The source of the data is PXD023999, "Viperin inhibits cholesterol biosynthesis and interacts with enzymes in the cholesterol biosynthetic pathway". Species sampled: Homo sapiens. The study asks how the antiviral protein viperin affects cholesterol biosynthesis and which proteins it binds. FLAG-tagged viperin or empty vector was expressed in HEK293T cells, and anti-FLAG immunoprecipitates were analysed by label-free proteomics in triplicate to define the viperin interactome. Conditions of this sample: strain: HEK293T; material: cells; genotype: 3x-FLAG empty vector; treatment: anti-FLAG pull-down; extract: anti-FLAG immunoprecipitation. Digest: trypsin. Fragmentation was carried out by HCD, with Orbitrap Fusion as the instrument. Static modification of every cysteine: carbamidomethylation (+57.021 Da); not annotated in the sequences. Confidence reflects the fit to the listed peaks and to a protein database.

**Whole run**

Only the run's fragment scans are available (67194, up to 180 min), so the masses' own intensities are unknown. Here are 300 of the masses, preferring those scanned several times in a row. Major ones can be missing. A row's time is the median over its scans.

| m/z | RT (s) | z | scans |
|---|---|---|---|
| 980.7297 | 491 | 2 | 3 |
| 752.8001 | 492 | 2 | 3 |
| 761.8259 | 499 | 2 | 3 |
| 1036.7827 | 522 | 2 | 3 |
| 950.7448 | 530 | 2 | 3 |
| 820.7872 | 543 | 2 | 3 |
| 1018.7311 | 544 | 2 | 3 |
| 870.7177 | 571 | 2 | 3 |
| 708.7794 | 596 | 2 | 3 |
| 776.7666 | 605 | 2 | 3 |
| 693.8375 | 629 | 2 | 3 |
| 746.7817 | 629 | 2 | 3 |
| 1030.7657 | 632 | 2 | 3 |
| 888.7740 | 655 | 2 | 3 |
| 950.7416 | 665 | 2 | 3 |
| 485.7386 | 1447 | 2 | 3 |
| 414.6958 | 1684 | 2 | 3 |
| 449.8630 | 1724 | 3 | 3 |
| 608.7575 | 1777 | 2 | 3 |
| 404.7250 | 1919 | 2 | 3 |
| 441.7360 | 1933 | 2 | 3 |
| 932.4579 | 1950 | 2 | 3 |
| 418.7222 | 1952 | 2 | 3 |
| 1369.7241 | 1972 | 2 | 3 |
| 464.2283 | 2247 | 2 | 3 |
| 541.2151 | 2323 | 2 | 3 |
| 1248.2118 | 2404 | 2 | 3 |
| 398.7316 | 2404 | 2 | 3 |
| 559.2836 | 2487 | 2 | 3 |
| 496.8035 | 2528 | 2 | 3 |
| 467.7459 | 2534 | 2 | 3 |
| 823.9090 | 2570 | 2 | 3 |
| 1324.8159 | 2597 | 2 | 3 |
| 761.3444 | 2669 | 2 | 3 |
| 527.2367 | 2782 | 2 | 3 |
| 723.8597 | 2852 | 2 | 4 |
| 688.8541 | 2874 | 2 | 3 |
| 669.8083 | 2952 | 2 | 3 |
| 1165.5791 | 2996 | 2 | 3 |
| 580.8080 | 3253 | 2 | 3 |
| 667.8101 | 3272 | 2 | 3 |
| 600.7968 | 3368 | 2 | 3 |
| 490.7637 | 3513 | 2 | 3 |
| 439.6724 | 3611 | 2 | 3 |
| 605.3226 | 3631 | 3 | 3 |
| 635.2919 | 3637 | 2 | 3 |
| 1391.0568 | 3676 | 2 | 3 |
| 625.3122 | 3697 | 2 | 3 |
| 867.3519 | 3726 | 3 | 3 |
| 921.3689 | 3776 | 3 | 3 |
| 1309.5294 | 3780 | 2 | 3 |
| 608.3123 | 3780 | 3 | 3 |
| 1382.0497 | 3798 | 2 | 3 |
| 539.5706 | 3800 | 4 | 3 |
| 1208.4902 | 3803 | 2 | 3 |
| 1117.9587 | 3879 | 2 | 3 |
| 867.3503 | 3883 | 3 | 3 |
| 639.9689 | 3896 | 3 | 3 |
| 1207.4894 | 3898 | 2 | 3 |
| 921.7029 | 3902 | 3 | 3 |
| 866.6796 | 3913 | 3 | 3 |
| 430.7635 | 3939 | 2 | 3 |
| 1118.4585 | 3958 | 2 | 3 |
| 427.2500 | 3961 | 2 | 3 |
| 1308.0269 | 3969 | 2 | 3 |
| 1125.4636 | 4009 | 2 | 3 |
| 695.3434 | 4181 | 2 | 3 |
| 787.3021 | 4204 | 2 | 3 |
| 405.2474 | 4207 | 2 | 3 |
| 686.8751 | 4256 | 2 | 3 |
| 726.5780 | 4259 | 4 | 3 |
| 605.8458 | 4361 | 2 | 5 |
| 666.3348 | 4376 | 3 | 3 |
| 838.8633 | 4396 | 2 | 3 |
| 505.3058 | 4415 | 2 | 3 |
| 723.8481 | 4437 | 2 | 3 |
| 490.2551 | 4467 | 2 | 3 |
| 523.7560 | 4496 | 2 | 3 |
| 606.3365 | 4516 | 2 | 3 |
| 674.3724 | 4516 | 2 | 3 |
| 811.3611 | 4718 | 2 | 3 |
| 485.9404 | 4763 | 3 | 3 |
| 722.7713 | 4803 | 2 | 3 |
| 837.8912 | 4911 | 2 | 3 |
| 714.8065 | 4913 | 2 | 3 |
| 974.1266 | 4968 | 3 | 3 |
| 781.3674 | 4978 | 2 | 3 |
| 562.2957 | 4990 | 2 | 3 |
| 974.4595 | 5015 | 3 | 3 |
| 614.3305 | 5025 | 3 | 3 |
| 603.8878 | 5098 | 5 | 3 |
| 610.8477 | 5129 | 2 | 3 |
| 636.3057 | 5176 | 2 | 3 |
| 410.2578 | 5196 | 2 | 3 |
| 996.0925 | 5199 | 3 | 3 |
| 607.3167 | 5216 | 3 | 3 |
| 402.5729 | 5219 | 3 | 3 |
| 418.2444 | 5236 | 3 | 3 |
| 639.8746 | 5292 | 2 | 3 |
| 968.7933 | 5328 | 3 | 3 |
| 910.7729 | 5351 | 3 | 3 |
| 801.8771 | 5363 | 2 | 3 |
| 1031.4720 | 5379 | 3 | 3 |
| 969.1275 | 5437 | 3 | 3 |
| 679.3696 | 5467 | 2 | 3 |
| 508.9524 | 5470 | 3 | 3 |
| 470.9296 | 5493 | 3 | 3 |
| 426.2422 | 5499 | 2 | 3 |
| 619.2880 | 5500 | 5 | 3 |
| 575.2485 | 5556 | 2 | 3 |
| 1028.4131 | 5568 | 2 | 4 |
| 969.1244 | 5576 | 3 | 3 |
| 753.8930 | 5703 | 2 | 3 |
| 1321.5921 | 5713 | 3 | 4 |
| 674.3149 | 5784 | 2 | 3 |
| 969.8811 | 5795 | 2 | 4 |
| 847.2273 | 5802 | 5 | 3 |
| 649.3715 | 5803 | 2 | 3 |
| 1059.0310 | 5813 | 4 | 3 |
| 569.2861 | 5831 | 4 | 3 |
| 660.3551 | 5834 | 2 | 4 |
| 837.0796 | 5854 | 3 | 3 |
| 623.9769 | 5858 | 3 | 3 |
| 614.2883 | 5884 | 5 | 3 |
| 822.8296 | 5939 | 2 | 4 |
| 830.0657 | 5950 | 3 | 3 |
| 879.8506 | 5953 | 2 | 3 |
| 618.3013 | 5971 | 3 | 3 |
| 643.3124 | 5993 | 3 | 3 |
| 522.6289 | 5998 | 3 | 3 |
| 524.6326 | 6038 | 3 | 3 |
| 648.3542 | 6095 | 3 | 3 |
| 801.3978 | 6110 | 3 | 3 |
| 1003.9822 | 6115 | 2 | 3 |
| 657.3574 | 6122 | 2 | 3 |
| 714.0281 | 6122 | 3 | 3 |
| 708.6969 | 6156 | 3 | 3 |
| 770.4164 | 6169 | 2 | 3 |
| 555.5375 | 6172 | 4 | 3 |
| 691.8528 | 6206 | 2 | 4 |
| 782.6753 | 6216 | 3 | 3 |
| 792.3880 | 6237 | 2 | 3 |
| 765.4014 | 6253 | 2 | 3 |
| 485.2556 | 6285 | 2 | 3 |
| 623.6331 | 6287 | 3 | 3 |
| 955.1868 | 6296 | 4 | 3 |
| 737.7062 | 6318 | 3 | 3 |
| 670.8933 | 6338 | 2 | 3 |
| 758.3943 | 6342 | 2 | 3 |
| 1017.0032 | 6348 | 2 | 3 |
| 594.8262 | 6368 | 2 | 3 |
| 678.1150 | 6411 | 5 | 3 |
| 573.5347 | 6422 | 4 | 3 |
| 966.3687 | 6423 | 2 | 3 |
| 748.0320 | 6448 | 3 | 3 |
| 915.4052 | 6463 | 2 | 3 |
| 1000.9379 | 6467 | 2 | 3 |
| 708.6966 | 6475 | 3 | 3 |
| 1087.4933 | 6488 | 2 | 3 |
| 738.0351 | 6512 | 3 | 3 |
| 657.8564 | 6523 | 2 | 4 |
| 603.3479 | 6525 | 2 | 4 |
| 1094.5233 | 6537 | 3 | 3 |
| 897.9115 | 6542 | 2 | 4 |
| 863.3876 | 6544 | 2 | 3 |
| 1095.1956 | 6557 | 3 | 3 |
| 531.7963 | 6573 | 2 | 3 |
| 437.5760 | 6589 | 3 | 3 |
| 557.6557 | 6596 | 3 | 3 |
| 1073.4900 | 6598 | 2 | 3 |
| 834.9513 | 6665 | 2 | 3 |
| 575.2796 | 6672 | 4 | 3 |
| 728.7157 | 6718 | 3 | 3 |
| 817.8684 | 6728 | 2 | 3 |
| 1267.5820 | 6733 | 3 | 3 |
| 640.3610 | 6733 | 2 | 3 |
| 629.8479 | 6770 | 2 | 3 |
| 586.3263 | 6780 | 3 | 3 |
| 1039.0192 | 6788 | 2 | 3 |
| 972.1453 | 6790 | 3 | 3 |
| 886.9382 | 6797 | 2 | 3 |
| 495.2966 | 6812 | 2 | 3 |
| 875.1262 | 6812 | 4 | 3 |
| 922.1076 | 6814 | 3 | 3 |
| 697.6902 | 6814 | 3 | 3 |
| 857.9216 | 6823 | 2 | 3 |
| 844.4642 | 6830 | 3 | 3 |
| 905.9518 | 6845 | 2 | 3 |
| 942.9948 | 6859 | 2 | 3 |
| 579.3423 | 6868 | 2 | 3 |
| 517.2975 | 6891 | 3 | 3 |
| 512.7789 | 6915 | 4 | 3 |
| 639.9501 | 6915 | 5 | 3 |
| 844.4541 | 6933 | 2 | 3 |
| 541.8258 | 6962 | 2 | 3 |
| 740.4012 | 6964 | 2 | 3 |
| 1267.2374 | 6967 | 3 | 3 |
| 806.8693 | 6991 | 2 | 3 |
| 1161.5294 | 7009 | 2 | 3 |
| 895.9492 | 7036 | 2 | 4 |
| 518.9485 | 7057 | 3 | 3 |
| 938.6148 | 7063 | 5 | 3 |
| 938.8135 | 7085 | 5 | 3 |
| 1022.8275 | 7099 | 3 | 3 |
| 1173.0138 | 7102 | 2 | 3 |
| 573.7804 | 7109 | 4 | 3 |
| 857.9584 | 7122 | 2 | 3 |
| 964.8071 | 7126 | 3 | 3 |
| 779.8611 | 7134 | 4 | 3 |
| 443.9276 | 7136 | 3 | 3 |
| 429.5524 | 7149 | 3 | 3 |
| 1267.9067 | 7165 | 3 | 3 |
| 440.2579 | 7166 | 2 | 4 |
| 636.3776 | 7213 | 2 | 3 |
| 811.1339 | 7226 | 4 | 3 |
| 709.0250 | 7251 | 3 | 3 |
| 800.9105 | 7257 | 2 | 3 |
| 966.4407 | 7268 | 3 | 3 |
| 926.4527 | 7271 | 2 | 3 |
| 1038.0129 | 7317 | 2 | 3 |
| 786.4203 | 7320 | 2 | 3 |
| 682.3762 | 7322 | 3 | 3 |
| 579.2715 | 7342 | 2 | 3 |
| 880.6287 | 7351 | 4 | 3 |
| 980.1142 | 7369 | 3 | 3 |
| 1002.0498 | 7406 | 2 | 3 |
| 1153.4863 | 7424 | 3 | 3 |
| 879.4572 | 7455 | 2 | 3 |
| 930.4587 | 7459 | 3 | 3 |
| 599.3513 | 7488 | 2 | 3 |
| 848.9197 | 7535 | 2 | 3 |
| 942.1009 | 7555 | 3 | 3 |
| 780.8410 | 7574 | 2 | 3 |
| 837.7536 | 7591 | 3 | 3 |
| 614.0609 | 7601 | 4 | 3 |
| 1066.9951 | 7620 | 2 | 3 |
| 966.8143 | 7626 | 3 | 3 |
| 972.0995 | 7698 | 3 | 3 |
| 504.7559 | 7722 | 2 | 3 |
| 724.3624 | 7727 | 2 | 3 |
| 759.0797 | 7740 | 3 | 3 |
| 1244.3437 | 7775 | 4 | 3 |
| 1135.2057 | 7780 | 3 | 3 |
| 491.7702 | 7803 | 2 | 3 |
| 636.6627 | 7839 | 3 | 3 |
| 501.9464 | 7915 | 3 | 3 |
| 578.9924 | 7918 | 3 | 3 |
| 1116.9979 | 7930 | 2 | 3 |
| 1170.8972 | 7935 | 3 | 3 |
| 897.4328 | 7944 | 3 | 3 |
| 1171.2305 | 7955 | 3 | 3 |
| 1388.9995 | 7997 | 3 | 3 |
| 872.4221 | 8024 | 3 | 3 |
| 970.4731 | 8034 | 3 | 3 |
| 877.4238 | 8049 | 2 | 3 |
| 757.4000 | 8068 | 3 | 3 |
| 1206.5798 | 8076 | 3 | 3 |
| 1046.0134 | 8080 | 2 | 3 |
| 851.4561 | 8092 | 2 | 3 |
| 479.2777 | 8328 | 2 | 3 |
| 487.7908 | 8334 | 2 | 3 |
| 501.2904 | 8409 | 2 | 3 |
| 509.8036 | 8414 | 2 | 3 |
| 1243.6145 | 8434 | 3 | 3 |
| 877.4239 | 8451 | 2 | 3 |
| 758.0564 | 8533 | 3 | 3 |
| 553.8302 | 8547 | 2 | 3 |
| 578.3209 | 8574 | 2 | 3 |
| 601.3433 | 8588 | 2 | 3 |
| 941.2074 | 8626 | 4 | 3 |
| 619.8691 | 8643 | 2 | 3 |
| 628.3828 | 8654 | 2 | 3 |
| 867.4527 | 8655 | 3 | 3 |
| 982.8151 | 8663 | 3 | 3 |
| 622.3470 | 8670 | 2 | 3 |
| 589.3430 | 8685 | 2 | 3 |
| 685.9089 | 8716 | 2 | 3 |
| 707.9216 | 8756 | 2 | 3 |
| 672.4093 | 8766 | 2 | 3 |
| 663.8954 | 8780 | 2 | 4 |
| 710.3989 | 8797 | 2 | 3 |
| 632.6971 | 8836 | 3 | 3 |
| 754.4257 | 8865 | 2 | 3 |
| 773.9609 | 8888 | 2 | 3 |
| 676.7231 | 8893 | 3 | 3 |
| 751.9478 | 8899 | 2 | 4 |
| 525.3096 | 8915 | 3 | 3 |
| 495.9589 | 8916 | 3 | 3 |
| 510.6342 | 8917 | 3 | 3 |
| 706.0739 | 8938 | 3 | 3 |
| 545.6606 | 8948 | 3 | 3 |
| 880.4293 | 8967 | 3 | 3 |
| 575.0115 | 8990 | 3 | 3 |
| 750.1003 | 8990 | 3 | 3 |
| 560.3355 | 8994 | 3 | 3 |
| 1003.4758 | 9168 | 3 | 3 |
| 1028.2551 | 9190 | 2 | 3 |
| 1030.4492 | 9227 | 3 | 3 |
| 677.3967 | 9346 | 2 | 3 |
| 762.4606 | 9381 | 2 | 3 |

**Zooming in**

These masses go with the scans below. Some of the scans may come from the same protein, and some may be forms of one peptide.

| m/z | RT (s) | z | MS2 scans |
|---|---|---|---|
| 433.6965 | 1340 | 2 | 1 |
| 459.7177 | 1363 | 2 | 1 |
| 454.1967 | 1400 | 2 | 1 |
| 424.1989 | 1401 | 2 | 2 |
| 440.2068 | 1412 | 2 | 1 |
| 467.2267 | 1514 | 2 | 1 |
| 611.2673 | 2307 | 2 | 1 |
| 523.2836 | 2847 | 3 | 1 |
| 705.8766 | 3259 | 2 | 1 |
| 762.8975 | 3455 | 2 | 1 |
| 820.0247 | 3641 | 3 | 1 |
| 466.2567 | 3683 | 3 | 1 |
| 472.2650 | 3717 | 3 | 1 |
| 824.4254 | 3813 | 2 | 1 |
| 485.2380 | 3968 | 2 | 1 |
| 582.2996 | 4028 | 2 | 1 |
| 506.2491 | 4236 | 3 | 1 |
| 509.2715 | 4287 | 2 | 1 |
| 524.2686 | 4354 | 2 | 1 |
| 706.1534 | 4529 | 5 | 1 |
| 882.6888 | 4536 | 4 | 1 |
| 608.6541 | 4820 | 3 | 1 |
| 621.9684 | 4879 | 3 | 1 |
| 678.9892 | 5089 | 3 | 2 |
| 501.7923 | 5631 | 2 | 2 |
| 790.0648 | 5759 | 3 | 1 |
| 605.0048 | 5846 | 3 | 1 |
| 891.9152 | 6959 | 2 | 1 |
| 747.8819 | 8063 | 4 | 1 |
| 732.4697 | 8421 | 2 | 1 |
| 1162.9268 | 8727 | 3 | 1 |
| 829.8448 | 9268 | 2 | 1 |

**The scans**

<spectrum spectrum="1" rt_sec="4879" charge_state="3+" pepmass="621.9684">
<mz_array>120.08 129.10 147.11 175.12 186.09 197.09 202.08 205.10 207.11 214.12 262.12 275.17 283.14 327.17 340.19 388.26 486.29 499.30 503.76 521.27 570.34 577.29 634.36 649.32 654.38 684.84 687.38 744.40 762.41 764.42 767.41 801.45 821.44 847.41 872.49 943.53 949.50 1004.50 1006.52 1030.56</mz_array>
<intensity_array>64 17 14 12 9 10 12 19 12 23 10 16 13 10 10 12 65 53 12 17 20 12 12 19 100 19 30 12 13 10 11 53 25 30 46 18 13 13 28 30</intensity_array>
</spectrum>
Rank 1: FGGSFAGSFGGAGGHAPGVAR (confidence 0.99)
Ion assignments:
- y1, 175.12
- y5, 499.30
- y6, 570.34
- y8, 764.42
- y9, 821.44
- y11, 949.50
- y12, 1006.52
- y12²⁺, 503.76
- y13²⁺, 577.29
- y15²⁺, 649.32
- y16²⁺, 684.84
- b2, 205.10
- b3, 262.12
- GGA internal, 186.09
- GGS internal, 202.08
- imm(F), 120.08

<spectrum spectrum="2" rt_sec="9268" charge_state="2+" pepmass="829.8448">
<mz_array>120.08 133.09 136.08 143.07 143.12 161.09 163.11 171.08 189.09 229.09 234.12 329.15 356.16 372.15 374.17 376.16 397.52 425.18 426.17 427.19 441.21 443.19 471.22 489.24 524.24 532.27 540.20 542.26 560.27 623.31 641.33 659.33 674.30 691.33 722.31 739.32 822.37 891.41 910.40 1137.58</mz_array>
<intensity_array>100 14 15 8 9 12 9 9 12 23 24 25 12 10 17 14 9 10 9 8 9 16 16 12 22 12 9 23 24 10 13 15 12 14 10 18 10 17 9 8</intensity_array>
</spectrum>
Rank 1: MELM[+15.9949]FAEWEDGER (confidence 0.55)
Ion assignments:
- b3, 374.17
- b6, 739.32
- b3-H2O, 356.16
- imm(F), 120.08

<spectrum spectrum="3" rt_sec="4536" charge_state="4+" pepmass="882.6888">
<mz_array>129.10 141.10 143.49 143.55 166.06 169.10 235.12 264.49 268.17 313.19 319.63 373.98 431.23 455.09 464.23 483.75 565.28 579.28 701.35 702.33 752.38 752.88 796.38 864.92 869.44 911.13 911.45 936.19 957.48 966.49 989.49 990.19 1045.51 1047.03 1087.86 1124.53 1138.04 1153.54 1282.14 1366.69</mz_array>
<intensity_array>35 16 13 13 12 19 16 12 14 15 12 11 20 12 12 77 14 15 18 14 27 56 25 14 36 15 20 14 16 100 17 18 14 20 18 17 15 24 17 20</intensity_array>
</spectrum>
Rank 1: APVYMPHPETPSKPSPCLVGEASKPPAPSEGSPK as its M+1 isotope (confidence 0.60)
Ion assignments:
- y7, 701.35
- y9, 869.44
- y10, 966.49
- y10²⁺, 483.75
- y27³⁺, 911.13
- b2, 169.10
- b3, 268.17
- b4, 431.23
- b7, 796.38
- y1-H2O, 129.10
- y3-H2O, 313.19
- y20-NH3²⁺, 989.49
- a2, 141.10
- PH internal, 235.12
- PPAPSE internal, 579.28

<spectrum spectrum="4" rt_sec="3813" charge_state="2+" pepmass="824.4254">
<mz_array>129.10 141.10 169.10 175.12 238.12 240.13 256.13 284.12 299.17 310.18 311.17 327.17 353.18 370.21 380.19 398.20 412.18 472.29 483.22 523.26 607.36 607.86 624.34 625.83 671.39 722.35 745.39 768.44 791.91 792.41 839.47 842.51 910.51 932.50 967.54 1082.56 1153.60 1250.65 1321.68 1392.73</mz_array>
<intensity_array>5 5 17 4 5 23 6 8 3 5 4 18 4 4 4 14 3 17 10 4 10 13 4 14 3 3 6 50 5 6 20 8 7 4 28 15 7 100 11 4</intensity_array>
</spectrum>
Rank 1: ASPAAPADGAAPAQPSIR (confidence 0.99)
Ion assignments:
- y1, 175.12
- y4, 472.29
- y6, 671.39
- y7, 768.44
- y8, 839.47
- y9, 910.51
- y10, 967.54
- y11, 1082.56
- y12, 1153.60
- y13, 1250.65
- y13²⁺, 625.83
- y14, 1321.68
- y15, 1392.73
- y16²⁺, 745.39
- b3, 256.13
- b4, 327.17
- b5, 398.20
- b3-H2O, 238.12
- b5-H2O, 380.19
- a4, 299.17
- a5, 370.21
- PA-CO internal, 141.10
- PA internal, 169.10
- PAA internal, 240.13
- PAD internal, 284.12
- AAPA internal, 311.17
- PADGA internal, 412.18
- PADGAA internal, 483.22

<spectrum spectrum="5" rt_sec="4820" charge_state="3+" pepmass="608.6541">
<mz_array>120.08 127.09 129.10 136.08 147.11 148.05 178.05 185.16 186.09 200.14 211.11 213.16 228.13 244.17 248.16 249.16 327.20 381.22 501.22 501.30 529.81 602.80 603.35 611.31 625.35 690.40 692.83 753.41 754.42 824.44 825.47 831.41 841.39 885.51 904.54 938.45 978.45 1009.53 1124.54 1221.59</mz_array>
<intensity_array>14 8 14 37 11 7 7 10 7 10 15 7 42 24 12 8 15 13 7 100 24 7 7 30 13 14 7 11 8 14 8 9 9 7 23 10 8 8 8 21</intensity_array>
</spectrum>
Rank 1: VQVLYPDGQAQMIHPK (confidence 0.99)
Ion assignments:
- y1, 147.11
- y2, 244.17
- y3, 381.22
- y5, 625.35
- y6, 753.41
- y7, 824.44
- y9, 1009.53
- y10, 1124.54
- y11, 1221.59
- y11²⁺, 611.31
- y12²⁺, 692.83
- b2, 228.13
- b3, 327.20
- b5, 603.35
- y1-H2O, 129.10
- y11-NH3²⁺, 602.80
- b2-NH3, 211.11
- a2, 200.14
- VL-CO internal, 185.16
- GQ internal, 186.09
- VL internal, 213.16
- imm(Y), 136.08

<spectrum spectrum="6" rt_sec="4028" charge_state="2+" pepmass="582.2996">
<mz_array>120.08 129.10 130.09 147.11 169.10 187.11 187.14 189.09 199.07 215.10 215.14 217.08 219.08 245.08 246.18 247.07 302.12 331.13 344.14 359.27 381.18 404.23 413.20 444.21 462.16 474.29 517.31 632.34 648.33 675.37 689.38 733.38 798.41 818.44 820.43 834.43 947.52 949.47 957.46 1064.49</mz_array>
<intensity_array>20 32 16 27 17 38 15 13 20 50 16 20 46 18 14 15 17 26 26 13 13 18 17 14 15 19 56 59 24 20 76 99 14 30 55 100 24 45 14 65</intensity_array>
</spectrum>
Rank 1: ESLTTDLQTR (confidence 0.99)
Ion assignments:
- y3, 404.23
- y4, 517.31
- y5, 632.34
- y6, 733.38
- y7, 834.43
- y8, 947.52
- b2, 217.08
- b2-H2O, 199.07
- b4-H2O, 413.20
- a2, 189.09
Further peaks fit a co-eluting peptide: VDEMSQDIVK (2+), giving y1 147.11, b2 215.10, y2 246.18, b3 344.14, y3 359.27, y4 474.29, y6 689.38, y7 820.43, y8 949.47, y9 1064.49

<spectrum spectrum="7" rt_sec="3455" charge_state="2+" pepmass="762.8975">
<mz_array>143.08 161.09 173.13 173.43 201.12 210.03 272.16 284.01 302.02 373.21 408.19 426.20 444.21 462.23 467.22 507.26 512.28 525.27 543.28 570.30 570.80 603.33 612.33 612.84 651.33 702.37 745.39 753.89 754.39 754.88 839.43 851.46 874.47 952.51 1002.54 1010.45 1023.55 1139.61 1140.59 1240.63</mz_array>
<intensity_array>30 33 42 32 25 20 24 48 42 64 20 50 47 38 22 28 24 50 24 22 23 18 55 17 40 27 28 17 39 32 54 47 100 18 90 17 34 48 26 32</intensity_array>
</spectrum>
Rank 1: NGLTHQLGGLSQGSR (confidence 0.90)
Ion assignments:
- y9, 874.47
- y10, 1002.54
- y11, 1139.61
- y11²⁺, 570.30
- y12, 1240.63
- b6, 651.33
- precursor-H2O²⁺, 753.89
- precursor-NH3²⁺, 754.39
- GLT internal, 272.16
- y11²⁺ iso1, 570.80

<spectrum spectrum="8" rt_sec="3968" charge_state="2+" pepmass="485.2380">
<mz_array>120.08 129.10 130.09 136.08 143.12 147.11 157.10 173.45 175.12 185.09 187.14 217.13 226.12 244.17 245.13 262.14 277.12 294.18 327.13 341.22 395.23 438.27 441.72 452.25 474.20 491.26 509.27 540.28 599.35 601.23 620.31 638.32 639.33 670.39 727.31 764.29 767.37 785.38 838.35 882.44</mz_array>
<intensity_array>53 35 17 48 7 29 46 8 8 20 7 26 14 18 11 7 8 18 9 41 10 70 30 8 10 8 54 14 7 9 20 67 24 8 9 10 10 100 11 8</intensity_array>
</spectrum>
Rank 1: SPFEGGTFK (confidence 0.99)
Ion assignments:
- y1, 147.11
- y2, 294.18
- y3, 395.23
- y4, 452.25
- y5, 509.27
- y6, 638.32
- y7, 785.38
- y8, 882.44
- y8²⁺, 441.72
- b2, 185.09
- y1-H2O, 129.10
- y1-NH3, 130.09
- y5-H2O, 491.26
- y6-H2O, 620.31
- y7-H2O, 767.37
- a2, 157.10
- PF-CO internal, 217.13
- PF internal, 245.13
- FE internal, 277.12
- imm(F), 120.08

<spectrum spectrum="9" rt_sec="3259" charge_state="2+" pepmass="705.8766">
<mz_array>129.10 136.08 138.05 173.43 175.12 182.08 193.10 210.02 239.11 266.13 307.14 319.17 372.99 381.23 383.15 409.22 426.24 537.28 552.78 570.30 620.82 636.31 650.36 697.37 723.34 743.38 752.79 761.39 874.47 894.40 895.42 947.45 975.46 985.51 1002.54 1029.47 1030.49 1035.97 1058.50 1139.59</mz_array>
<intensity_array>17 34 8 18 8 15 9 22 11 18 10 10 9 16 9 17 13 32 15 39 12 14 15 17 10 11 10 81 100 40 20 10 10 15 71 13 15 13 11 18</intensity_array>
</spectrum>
Compared with scan 7, the neutral mass is about 114.04 Da lighter. Shared peaks include that scan's y9, y10, y11 and y11²⁺. Shifted by that mass: scan 7's b6 to 537.28 (b5 here).
Rank 1: GLTHQLGGLSQGSR (confidence 0.99)
Ion assignments:
- y1, 175.12
- y3, 319.17
- y8, 761.39
- y9, 874.47
- y10, 1002.54
- y11, 1139.59
- y11²⁺, 570.30
- y12²⁺, 620.82
- b4, 409.22
- b5, 537.28
- b6, 650.36
- y8-H2O, 743.38
- y10-NH3, 985.51
- a4, 381.23
- precursor-NH3²⁺, 697.37
- HQ internal, 266.13

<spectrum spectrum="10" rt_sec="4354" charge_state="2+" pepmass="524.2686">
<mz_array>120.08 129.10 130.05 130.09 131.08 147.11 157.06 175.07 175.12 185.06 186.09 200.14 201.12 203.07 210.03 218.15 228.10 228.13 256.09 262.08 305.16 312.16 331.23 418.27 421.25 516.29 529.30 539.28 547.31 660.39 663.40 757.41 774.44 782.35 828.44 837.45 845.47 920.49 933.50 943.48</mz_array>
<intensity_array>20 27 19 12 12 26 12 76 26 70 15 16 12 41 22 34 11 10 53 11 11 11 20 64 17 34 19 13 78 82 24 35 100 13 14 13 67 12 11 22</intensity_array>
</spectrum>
Rank 1: DSANLESLAK (confidence 0.99)
Ion assignments:
- y1, 147.11
- y2, 218.15
- y3, 331.23
- y4, 418.27
- y5, 547.31
- y6, 660.39
- y7, 774.44
- y8, 845.47
- b2, 203.07
- y1-H2O, 129.10
- y1-NH3, 130.09
- y2-H2O, 200.14
- y2-NH3, 201.12
- y5-H2O, 529.30
- y7-NH3, 757.41
- y8-NH3, 828.44
- b2-H2O, 185.06
- b3-H2O, 256.09
- a2, 175.07
- AN internal, 186.09
- NL internal, 228.13

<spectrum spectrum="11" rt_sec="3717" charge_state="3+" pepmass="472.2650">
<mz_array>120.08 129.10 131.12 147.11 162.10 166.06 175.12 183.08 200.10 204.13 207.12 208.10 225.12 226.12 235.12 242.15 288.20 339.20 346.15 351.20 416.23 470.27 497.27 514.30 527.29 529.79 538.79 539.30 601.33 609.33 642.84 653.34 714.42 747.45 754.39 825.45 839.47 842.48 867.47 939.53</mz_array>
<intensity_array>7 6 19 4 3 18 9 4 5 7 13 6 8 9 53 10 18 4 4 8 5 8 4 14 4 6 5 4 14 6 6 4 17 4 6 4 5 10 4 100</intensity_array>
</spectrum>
Rank 1: LQPHPQLSPEIR (confidence 0.99)
Ion assignments:
- y1, 175.12
- y2, 288.20
- y4, 514.30
- y5, 601.33
- y6, 714.42
- y7, 842.48
- y8, 939.53
- y8²⁺, 470.27
- y9²⁺, 538.79
- b2, 242.15
- b3, 339.20
- y4-NH3, 497.27
- y7-NH3, 825.45
- y9-H2O²⁺, 529.79
- y11-NH3²⁺, 642.84
- b2-NH3, 225.12
- PH-CO internal, 207.12
- QP internal, 226.12
- PH internal, 235.12

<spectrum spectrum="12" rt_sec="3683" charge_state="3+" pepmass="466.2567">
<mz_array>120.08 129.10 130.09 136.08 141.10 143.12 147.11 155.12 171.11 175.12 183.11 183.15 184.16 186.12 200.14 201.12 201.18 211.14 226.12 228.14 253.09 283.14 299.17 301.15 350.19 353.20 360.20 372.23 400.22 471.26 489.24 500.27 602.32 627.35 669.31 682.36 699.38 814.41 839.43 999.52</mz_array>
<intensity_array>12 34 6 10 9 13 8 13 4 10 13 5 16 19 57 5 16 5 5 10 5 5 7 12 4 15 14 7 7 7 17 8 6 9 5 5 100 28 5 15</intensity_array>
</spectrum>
Rank 1: NIAVGKDPLEGQR (confidence 0.99)
Ion assignments:
- y1, 175.12
- y3, 360.20
- y4, 489.24
- y5, 602.32
- y6, 699.38
- y6²⁺, 350.19
- y7, 814.41
- y9, 999.52
- y9²⁺, 500.27
- b2, 228.14
- b3, 299.17
- a2, 200.14
- AV-CO internal, 143.12
- AV internal, 171.11
- PL-CO internal, 183.15
- GK internal, 186.12
- PL internal, 211.14
- GKD internal, 301.15
- VGKD internal, 400.22

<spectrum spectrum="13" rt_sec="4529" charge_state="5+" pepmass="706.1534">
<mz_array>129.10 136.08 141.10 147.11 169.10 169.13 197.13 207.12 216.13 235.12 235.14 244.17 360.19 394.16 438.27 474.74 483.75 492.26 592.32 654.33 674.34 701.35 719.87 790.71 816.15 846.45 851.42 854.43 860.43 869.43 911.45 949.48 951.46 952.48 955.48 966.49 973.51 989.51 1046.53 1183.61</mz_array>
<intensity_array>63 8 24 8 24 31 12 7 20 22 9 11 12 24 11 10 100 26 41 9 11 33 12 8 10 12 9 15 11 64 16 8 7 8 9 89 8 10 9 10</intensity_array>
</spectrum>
Rank 1: APVYMPHPETPSKPSPCLVGEASKPPAPSEGSPK (confidence 0.60)
Ion assignments:
- y1, 147.11
- y2, 244.17
- y7, 701.35
- y9, 869.43
- y10, 966.49
- y10²⁺, 483.75
- y15²⁺, 719.87
- y21²⁺, 1046.53
- b2, 169.10
- b24³⁺, 854.43
- y1-H2O, 129.10
- y9-H2O, 851.42
- y10-H2O²⁺, 474.74
- a2, 141.10
- PV-CO internal, 169.13
- PV internal, 197.13
- PH-CO internal, 207.12
- SK internal, 216.13
- PH internal, 235.12
- PVY internal, 360.19
- PSPCLV internal, 654.33
- imm(Y), 136.08

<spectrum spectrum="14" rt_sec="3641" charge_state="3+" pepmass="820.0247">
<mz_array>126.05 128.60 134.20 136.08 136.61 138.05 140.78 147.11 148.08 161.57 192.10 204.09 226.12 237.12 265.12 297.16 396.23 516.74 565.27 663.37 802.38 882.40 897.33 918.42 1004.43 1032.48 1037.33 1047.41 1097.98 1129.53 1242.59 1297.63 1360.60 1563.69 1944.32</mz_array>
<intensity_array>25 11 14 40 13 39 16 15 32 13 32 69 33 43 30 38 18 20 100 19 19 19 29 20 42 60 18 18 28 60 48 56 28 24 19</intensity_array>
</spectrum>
Rank 1: YTGEEDGAGGHSPAPPQTEECLR (confidence 0.90)
Ion assignments:
- y8, 1032.48
- y8²⁺, 516.74
- y9, 1129.53
- y9²⁺, 565.27
- y11, 1297.63
- y17²⁺, 882.40
- y19²⁺, 1004.43
- b2, 265.12
- a2, 237.12
- PQ internal, 226.12
- imm(Y), 136.08

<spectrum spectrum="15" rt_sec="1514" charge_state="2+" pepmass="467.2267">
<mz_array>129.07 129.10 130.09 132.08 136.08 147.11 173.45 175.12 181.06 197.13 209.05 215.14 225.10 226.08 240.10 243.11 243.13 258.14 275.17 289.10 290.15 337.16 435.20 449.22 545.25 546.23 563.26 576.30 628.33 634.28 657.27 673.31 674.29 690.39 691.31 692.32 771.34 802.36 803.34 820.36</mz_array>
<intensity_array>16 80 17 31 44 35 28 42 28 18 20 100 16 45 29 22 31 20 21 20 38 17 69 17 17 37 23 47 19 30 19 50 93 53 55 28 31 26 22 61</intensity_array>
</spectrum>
Rank 1: LEQQCQK (confidence 0.99)
Ion assignments:
- y1, 147.11
- y2, 275.17
- y3, 435.20
- y4, 563.26
- y5, 691.31
- y6, 820.36
- b2, 243.13
- y1-H2O, 129.10
- y1-NH3, 130.09
- y2-NH3, 258.14
- y4-H2O, 545.25
- y4-NH3, 546.23
- y5-NH3, 674.29
- y6-H2O, 802.36
- y6-NH3, 803.34
- a2, 215.14
- QC internal, 289.10

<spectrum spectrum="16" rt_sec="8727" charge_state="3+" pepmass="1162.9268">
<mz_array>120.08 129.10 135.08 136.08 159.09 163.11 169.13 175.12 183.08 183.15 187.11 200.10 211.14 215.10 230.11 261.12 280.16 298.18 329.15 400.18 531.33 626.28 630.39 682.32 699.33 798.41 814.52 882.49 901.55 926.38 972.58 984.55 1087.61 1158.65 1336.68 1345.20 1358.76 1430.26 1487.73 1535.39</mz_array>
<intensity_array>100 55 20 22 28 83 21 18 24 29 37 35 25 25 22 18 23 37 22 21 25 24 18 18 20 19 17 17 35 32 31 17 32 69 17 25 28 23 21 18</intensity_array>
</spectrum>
Rank 1: AQEALDAVSTLEEGHAQ[+0.9840]YLTSLADASALVAALTR (confidence 0.70)
Ion assignments:
- y1, 175.12
- y5, 531.33
- y6, 630.39
- y8, 814.52
- y9, 901.55
- y10, 972.58
- y11, 1087.61
- y12, 1158.65
- y14, 1358.76
- y26²⁺, 1345.20
- y28²⁺, 1430.26
- y29²⁺, 1487.73
- b2, 200.10
- b3, 329.15
- b4, 400.18
- b7, 699.33
- b8, 798.41
- y26-NH3²⁺, 1336.68
- b2-NH3, 183.08
- b7-NH3, 682.32
- VS internal, 187.11
- ASA internal, 230.11
- imm(Y), 136.08

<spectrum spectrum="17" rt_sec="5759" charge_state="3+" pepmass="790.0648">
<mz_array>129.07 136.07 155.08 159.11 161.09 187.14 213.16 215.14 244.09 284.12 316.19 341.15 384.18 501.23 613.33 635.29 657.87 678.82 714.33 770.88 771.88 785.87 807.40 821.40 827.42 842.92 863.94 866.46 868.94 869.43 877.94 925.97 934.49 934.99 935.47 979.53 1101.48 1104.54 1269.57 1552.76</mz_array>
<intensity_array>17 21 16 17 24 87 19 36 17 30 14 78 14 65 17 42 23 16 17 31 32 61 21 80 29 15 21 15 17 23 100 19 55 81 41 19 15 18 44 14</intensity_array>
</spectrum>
Rank 1: TLTSQDDKPLNYGHALLPGEGAA (confidence 0.90)
Ion assignments:
- y2, 161.09
- y6, 501.23
- b2, 215.14
- b3, 316.19
- b14²⁺, 785.87
- b15²⁺, 821.40
- b16²⁺, 877.94
- b17²⁺, 934.49
- b21²⁺, 1104.54
- b16-H2O²⁺, 868.94
- b16-NH3²⁺, 869.43
- b17-NH3²⁺, 925.97
- a2, 187.14
- GA internal, 129.07
- PG internal, 155.08
- QD internal, 244.09
- PGE internal, 284.12
- PGEG internal, 341.15
- imm(Y), 136.07
- b17²⁺ iso1, 934.99

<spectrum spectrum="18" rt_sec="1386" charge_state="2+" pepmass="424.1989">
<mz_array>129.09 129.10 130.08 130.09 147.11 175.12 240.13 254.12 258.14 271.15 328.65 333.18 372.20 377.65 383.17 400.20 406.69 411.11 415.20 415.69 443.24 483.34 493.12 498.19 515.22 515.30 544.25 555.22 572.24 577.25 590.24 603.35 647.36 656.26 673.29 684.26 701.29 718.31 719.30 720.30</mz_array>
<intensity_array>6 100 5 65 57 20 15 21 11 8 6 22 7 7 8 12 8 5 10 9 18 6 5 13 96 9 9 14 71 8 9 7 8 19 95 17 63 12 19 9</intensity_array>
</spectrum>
Rank 1: NREDGEK (confidence 0.99)
Ion assignments:
- y1, 147.11
- y3, 333.18
- y5, 577.25
- b2, 271.15
- b3, 400.20
- b4, 515.22
- b5, 572.24
- b6, 701.29
- y1-H2O, 129.10
- y1-NH3, 130.09
- y2-H2O, 258.14
- b2-NH3, 254.12
- b3-NH3, 383.17
- b4-NH3, 498.19
- b5-NH3, 555.22
- b6-NH3, 684.26
- a3, 372.20
- a5, 544.25
- a6, 673.29
- precursor-H2O²⁺, 415.20
- precursor-NH3²⁺, 415.69

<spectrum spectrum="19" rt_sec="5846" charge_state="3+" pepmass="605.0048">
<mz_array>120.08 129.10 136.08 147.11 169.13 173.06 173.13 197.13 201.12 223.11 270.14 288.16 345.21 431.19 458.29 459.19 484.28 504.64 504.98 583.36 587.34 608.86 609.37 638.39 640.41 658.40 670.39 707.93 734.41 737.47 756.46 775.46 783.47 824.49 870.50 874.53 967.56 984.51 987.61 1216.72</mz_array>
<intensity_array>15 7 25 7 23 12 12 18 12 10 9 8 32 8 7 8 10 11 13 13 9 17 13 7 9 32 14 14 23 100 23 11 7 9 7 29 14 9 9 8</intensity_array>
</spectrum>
Rank 1: DGEPVVTQLHPGPIVVR (confidence 0.99)
Ion assignments:
- y6, 640.41
- y7, 737.47
- y8, 874.53
- y9, 987.61
- y11, 1216.72
- y11²⁺, 608.86
- y12²⁺, 658.40
- y13²⁺, 707.93
- y14²⁺, 756.46
- y14³⁺, 504.64
- b2, 173.06
- PV-CO internal, 169.13
- VT-CO internal, 173.13
- PV internal, 197.13
- VT internal, 201.12
- PVVTQL internal, 638.39
- y14³⁺ iso1, 504.98
Further peaks fit a co-eluting peptide: EPSYFEIPTK (2+), giving y1 147.11, y3 345.21, y4 458.29, y5 587.34, y6 734.41, y8 984.51

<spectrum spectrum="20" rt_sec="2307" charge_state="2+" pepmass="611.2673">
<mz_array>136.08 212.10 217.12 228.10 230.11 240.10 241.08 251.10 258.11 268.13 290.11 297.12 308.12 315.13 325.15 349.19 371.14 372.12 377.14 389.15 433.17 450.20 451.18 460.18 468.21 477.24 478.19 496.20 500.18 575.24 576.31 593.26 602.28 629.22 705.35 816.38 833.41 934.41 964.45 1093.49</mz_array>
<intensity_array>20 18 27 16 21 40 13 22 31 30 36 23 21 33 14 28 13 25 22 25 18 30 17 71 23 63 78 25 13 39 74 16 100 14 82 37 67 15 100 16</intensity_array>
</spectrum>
Rank 1: TGEDGSNLDDAK (confidence 0.60)
Ion assignments:
- y9, 934.41
Further peaks fit a co-eluting peptide: QEMQEVQSSR (2+), giving b2 258.11, b3 389.15, y4 477.24, y5 576.31, y6 705.35, y7 833.41, y8 964.45, y9 1093.49

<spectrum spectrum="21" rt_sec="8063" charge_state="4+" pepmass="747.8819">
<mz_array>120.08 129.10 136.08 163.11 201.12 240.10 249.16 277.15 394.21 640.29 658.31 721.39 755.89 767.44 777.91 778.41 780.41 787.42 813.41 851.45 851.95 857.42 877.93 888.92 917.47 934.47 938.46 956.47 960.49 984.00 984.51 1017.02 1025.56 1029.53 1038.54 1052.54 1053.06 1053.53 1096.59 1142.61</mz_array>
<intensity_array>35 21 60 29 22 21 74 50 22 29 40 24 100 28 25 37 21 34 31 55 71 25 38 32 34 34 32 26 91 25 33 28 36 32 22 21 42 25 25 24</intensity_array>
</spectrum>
Rank 1: EQSIEAVQAISMFNGQLLFDRPMHVK (confidence 0.90)
Ion assignments:
- y6, 767.44
- y8, 1029.53
- y9, 1142.61
- y13²⁺, 777.91
- y14²⁺, 851.45
- y16²⁺, 960.49
- y17²⁺, 1017.02
- y18²⁺, 1052.54
- b6, 658.31
- b9, 956.47
- y1-H2O, 129.10
- b2-H2O, 240.10
- b6-H2O, 640.29
- b9-H2O, 938.46
- imm(F), 120.08
- y14²⁺ iso1, 851.95

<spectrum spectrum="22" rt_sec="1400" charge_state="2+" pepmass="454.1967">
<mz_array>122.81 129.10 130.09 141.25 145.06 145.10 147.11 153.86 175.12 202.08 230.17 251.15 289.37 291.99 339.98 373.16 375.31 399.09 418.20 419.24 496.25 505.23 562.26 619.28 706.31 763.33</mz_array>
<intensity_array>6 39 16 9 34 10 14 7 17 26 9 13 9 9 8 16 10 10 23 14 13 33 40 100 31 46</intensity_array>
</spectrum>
Rank 1: SGGSGGSGGER (confidence 0.99)
Ion assignments:
- y1, 175.12
- y4, 418.20
- y5, 505.23
- y6, 562.26
- y7, 619.28
- y8, 706.31
- y9, 763.33
- b2, 145.06
- b3, 202.08
- y9-H2O²⁺, 373.16

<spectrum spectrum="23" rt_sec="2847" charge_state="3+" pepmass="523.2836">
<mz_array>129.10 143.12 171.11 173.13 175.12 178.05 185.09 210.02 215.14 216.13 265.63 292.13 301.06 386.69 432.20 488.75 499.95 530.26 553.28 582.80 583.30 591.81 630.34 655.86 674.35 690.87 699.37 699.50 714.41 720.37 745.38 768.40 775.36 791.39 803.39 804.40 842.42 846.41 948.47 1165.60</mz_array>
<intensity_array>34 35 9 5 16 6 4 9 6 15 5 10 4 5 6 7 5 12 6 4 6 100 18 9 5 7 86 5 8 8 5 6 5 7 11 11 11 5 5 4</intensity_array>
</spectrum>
Rank 1: AVSKPSRPDMNPIR (confidence 0.99)
Ion assignments:
- y1, 175.12
- y5, 630.34
- y6, 745.38
- y7, 842.42
- y10²⁺, 591.81
- y11²⁺, 655.86
- y12²⁺, 699.37
- b2, 171.11
- y10-H2O²⁺, 582.80
- b11-H2O²⁺, 583.30
- a2, 143.12
- PS internal, 185.09
- SK internal, 216.13
- PSRPD internal, 553.28

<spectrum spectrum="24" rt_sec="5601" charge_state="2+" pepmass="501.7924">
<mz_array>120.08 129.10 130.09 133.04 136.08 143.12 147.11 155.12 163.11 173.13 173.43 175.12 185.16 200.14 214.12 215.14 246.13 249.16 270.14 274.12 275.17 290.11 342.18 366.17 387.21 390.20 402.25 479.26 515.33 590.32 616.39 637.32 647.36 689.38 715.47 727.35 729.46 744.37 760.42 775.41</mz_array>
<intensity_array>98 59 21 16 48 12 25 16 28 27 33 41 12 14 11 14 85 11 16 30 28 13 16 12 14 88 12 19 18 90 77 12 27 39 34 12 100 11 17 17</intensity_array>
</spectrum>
Rank 1: CLLTLVQR (confidence 0.98)
Ion assignments:
- y1, 175.12
- y3, 402.25
- y4, 515.33
- y6, 729.46
- b2, 274.12
- b3, 387.21
- a1, 133.04
- a2, 246.13

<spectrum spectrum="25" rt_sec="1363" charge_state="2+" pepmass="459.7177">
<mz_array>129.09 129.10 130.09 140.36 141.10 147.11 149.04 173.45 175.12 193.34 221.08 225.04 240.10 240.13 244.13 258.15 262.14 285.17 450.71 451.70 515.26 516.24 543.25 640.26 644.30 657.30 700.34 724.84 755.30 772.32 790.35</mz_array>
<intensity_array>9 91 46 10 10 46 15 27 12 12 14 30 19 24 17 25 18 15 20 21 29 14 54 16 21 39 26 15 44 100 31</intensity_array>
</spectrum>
Rank 1: RQEENDK (confidence 0.90)
Ion assignments:
- y1, 147.11
- y2, 262.14
- b2, 285.17
- b4, 543.25
- b5, 657.30
- b6, 772.32
- y1-H2O, 129.10
- y1-NH3, 130.09
- y2-H2O, 244.13
- b6-NH3, 755.30
- a4, 515.26
- precursor-H2O²⁺, 450.71

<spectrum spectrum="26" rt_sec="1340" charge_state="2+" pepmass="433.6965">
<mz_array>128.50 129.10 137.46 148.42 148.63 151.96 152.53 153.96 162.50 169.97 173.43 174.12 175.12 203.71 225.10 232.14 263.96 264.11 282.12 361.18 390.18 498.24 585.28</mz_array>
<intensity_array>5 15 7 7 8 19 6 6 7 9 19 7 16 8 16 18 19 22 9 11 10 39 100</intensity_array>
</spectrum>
Rank 1: SGHSHEGR (confidence 0.99)
Ion assignments:
- y1, 175.12
- y2, 232.14
- y3, 361.18
- y4, 498.24
- y5, 585.28
- y7²⁺, 390.18
- b3-H2O, 264.11
- HS internal, 225.10

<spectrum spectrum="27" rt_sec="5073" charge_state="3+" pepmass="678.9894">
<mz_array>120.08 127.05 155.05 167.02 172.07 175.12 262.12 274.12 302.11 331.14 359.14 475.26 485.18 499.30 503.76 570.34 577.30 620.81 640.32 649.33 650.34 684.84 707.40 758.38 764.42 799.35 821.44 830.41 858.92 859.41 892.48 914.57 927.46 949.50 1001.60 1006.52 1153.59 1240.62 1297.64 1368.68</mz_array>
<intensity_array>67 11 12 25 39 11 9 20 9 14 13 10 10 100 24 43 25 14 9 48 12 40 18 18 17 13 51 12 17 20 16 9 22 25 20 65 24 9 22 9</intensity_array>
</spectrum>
Relative to scan 1, this peptide measures about 171.06 Da heavier. The peaks in common include that scan's y8, y9, y11, y12, y12²⁺, y13²⁺, y15²⁺ and y16²⁺.
Rank 1: GNFGGSFAGSFGGAGGHAPGVAR (confidence 0.99)
Ion assignments:
- y1, 175.12
- y5, 499.30
- y6, 570.34
- y7, 707.40
- y8, 764.42
- y9, 821.44
- y10, 892.48
- y11, 949.50
- y11²⁺, 475.26
- y12, 1006.52
- y12²⁺, 503.76
- y13, 1153.59
- y13²⁺, 577.30
- y14, 1240.62
- y14²⁺, 620.81
- y15, 1297.64
- y15²⁺, 649.33
- y16, 1368.68
- y16²⁺, 684.84
- y17²⁺, 758.38
- y19²⁺, 830.41
- y20²⁺, 858.92
- b2, 172.07
- y15-H2O²⁺, 640.32
- b2-NH3, 155.05
- b3-NH3, 302.11
- b4-NH3, 359.14
- NF internal, 262.12
- imm(F), 120.08
- y20²⁺ iso1, 859.41

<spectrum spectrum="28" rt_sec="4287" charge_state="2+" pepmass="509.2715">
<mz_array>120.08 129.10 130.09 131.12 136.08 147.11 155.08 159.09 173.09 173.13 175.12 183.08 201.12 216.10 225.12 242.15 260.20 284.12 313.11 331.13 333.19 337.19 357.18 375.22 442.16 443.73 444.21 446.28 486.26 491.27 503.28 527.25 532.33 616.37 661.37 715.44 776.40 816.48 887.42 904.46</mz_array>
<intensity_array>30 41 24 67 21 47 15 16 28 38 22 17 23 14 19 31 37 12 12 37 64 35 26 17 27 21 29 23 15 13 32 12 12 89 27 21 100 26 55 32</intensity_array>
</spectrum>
Rank 1: LQDSQLWK (confidence 0.99)
Ion assignments:
- y1, 147.11
- y2, 333.19
- y3, 446.28
- y5, 661.37
- y6, 776.40
- y7, 904.46
- b2, 242.15
- b3, 357.18
- b4, 444.21
- y1-H2O, 129.10
- y1-NH3, 130.09
- y7-NH3, 887.42
- y7-H2O²⁺, 443.73
- b2-NH3, 225.12
- SQ internal, 216.10
- QDS-H2O internal, 313.11
- QDS internal, 331.13
- imm(W), 159.09

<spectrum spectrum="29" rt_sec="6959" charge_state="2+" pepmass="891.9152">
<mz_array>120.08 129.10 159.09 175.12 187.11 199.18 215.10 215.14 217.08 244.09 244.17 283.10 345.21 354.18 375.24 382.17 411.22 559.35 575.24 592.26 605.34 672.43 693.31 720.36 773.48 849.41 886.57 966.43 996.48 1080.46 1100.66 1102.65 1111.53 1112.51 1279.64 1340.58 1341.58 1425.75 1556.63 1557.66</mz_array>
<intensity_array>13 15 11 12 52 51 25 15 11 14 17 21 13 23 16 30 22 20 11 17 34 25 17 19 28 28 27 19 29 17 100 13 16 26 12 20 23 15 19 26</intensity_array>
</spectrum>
Rank 1: LISENDDFEDMVVTR (confidence 0.99)
Ion assignments:
- y1, 175.12
- y3, 375.24
- y5, 605.34
- y6, 720.36
- y7, 849.41
- y8, 996.48
- y9, 1111.53
- y11, 1340.58
- y13, 1556.63
- a2, 199.18
- imm(F), 120.08
- y11 iso1, 1341.58

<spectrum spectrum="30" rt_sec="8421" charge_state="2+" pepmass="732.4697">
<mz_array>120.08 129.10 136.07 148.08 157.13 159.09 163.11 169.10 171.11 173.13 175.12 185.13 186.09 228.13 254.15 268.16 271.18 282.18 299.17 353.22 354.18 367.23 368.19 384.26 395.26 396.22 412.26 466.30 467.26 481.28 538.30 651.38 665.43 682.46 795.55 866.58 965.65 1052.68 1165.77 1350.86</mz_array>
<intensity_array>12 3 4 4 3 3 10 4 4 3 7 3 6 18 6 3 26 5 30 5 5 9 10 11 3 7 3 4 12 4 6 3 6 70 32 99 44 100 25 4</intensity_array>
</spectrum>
Rank 1: IGGALSVALPALLLR (confidence 0.99)
Ion assignments:
- y1, 175.12
- y6, 682.46
- y7, 795.55
- y8, 866.58
- y9, 965.65
- y10, 1052.68
- y11, 1165.77
- y14, 1350.86
- b2, 171.11
- b3, 228.13
- b4, 299.17
- b5, 412.26
- y2-NH3, 271.18
- y3-NH3, 384.26
- y6-NH3, 665.43
- b6-H2O, 481.28
- b8-H2O, 651.38
- AL-CO internal, 157.13
- PA internal, 169.10
- AL internal, 185.13
- GGA internal, 186.09
- ALP internal, 282.18
- ALPA internal, 353.22
- LPAL internal, 395.26

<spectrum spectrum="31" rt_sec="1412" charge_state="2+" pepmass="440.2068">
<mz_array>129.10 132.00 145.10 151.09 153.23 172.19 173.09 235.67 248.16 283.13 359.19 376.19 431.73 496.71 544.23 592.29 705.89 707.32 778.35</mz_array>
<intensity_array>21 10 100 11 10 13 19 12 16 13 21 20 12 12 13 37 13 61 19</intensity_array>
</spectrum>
Rank 1: TADSQETK (confidence 0.99)
Ion assignments:
- y2, 248.16
- y5, 592.29
- y6, 707.32
- y7, 778.35
- b2, 173.09
- y1-H2O, 129.10
- y3-H2O, 359.19
- a2, 145.10

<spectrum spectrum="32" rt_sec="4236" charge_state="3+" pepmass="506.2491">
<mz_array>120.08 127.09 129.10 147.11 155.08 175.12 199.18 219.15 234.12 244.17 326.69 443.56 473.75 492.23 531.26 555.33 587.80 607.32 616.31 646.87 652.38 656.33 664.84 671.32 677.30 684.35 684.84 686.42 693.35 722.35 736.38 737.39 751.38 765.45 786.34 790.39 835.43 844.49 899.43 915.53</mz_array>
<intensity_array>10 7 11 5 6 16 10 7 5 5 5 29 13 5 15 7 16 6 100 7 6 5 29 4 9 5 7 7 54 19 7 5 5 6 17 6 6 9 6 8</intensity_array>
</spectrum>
Rank 1: MGPGIDRLGGAGMER (confidence 0.99)
Ion assignments:
- y1, 175.12
- y4, 492.23
- y7, 677.30
- y8, 790.39
- y9²⁺, 473.75
- y10²⁺, 531.26
- y11²⁺, 587.80
- y12²⁺, 616.31
- y13²⁺, 664.84
- y13³⁺, 443.56
- y14²⁺, 693.35
- y14-H2O²⁺, 684.35
- y14-NH3²⁺, 684.84
- GP-CO internal, 127.09
- GP internal, 155.08
- PGIDRL internal, 652.38

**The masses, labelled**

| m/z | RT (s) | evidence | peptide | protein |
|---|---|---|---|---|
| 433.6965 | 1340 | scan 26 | SGHSHEGR | NIPBL |
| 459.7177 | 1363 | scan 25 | RQEENDK | SPTAN1 |
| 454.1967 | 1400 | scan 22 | SGGSGGSGGER | SART1 |
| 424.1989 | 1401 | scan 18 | NREDGEK | SUZ12 |
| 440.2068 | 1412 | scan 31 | TADSQETK | MCM3 |
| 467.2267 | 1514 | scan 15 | LEQQCQK | NUMA1 (or a close relative) |
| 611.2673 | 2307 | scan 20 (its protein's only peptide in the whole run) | TGEDGSNLDDAK (uncertain) | FANCE, if the peptide is right (rests on one peptide) |
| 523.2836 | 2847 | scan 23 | AVSKPSRPDMNPIR | CMTR1 |
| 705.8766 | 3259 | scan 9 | GLTHQLGGLSQGSR | NKAP |
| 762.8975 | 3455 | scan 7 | NGLTHQLGGLSQGSR | NKAP |
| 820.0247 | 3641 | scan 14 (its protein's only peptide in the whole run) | YTGEEDGAGGHSPAPPQTEECLR | RECQL5 (rests on one peptide) |
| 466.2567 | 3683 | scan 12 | NIAVGKDPLEGQR | AIP |
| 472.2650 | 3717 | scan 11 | LQPHPQLSPEIR | BYSL |
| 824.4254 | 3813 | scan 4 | ASPAAPADGAAPAQPSIR | CAMSAP3 |
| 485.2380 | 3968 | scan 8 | SPFEGGTFK | UBE2N (or a close relative) |
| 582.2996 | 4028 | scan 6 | ESLTTDLQTR | SUZ12 |
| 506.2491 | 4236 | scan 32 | MGPGIDRLGGAGMER | HNRNPM |
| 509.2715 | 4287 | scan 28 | LQDSQLWK | NUP205 |
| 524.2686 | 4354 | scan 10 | DSANLESLAK | DUSP9 |
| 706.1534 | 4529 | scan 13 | APVYMPHPETPSKPSPCLVGEASKPPAPSEGSPK (uncertain) | CAMSAP3, if the peptide is right |
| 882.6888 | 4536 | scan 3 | APVYMPHPETPSKPSPCLVGEASKPPAPSEGSPK as its M+1 isotope (uncertain) | CAMSAP3, if the peptide is right |
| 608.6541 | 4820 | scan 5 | VQVLYPDGQAQMIHPK | INTS4 |
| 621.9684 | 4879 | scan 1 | FGGSFAGSFGGAGGHAPGVAR | HNRNPM |
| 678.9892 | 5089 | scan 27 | GNFGGSFAGSFGGAGGHAPGVAR | HNRNPM |
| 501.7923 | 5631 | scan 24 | CLLTLVQR | BYSL |
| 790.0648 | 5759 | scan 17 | TLTSQDDKPLNYGHALLPGEGAA | NKAP |
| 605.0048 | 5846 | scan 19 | DGEPVVTQLHPGPIVVR | ATG2A |
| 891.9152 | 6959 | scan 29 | LISENDDFEDMVVTR | ACTR6 |
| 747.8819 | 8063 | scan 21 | EQSIEAVQAISMFNGQLLFDRPMHVK | HNRNPM |
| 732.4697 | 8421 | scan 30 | IGGALSVALPALLLR | DUSP9 |
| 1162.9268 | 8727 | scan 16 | AQEALDAVSTLEEGHAQ[+0.9840]YLTSLADASALVAALTR (uncertain) | HIP1R, if the peptide is right |
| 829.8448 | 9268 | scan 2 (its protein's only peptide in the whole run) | MELM[+15.9949]FAEWEDGER (uncertain) | ZSWIM8, if the peptide is right (rests on one peptide) |

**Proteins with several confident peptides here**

- Scans 1, 21, 27 and 32: 4 peptides of Heterogeneous nuclear ribonucleoprotein M (HNRNPM, P52272). These scans cover residues 252-277, 404-418 and 628-650 of its 730 residues.
- Scans 6 and 18: 2 peptides of Polycomb protein SUZ12 (SUZ12, Q15022). These scans cover residues 287-293 and 404-413 of its 739 residues.
- Scans 7, 9 and 17: 3 peptides of NF-kappa-B-activating protein (NKAP, Q8N5F7). These scans cover residues 54-68 and 298-320 of its 415 residues.
- Scans 10 and 30: 2 peptides of Dual specificity protein phosphatase 9 (DUSP9, Q99956). These scans cover residues 38-52 and 218-227 of its 384 residues.
- Scans 11 and 24: 2 peptides of Bystin (BYSL, Q13895). These scans cover residues 381-388 and 407-418 of its 437 residues.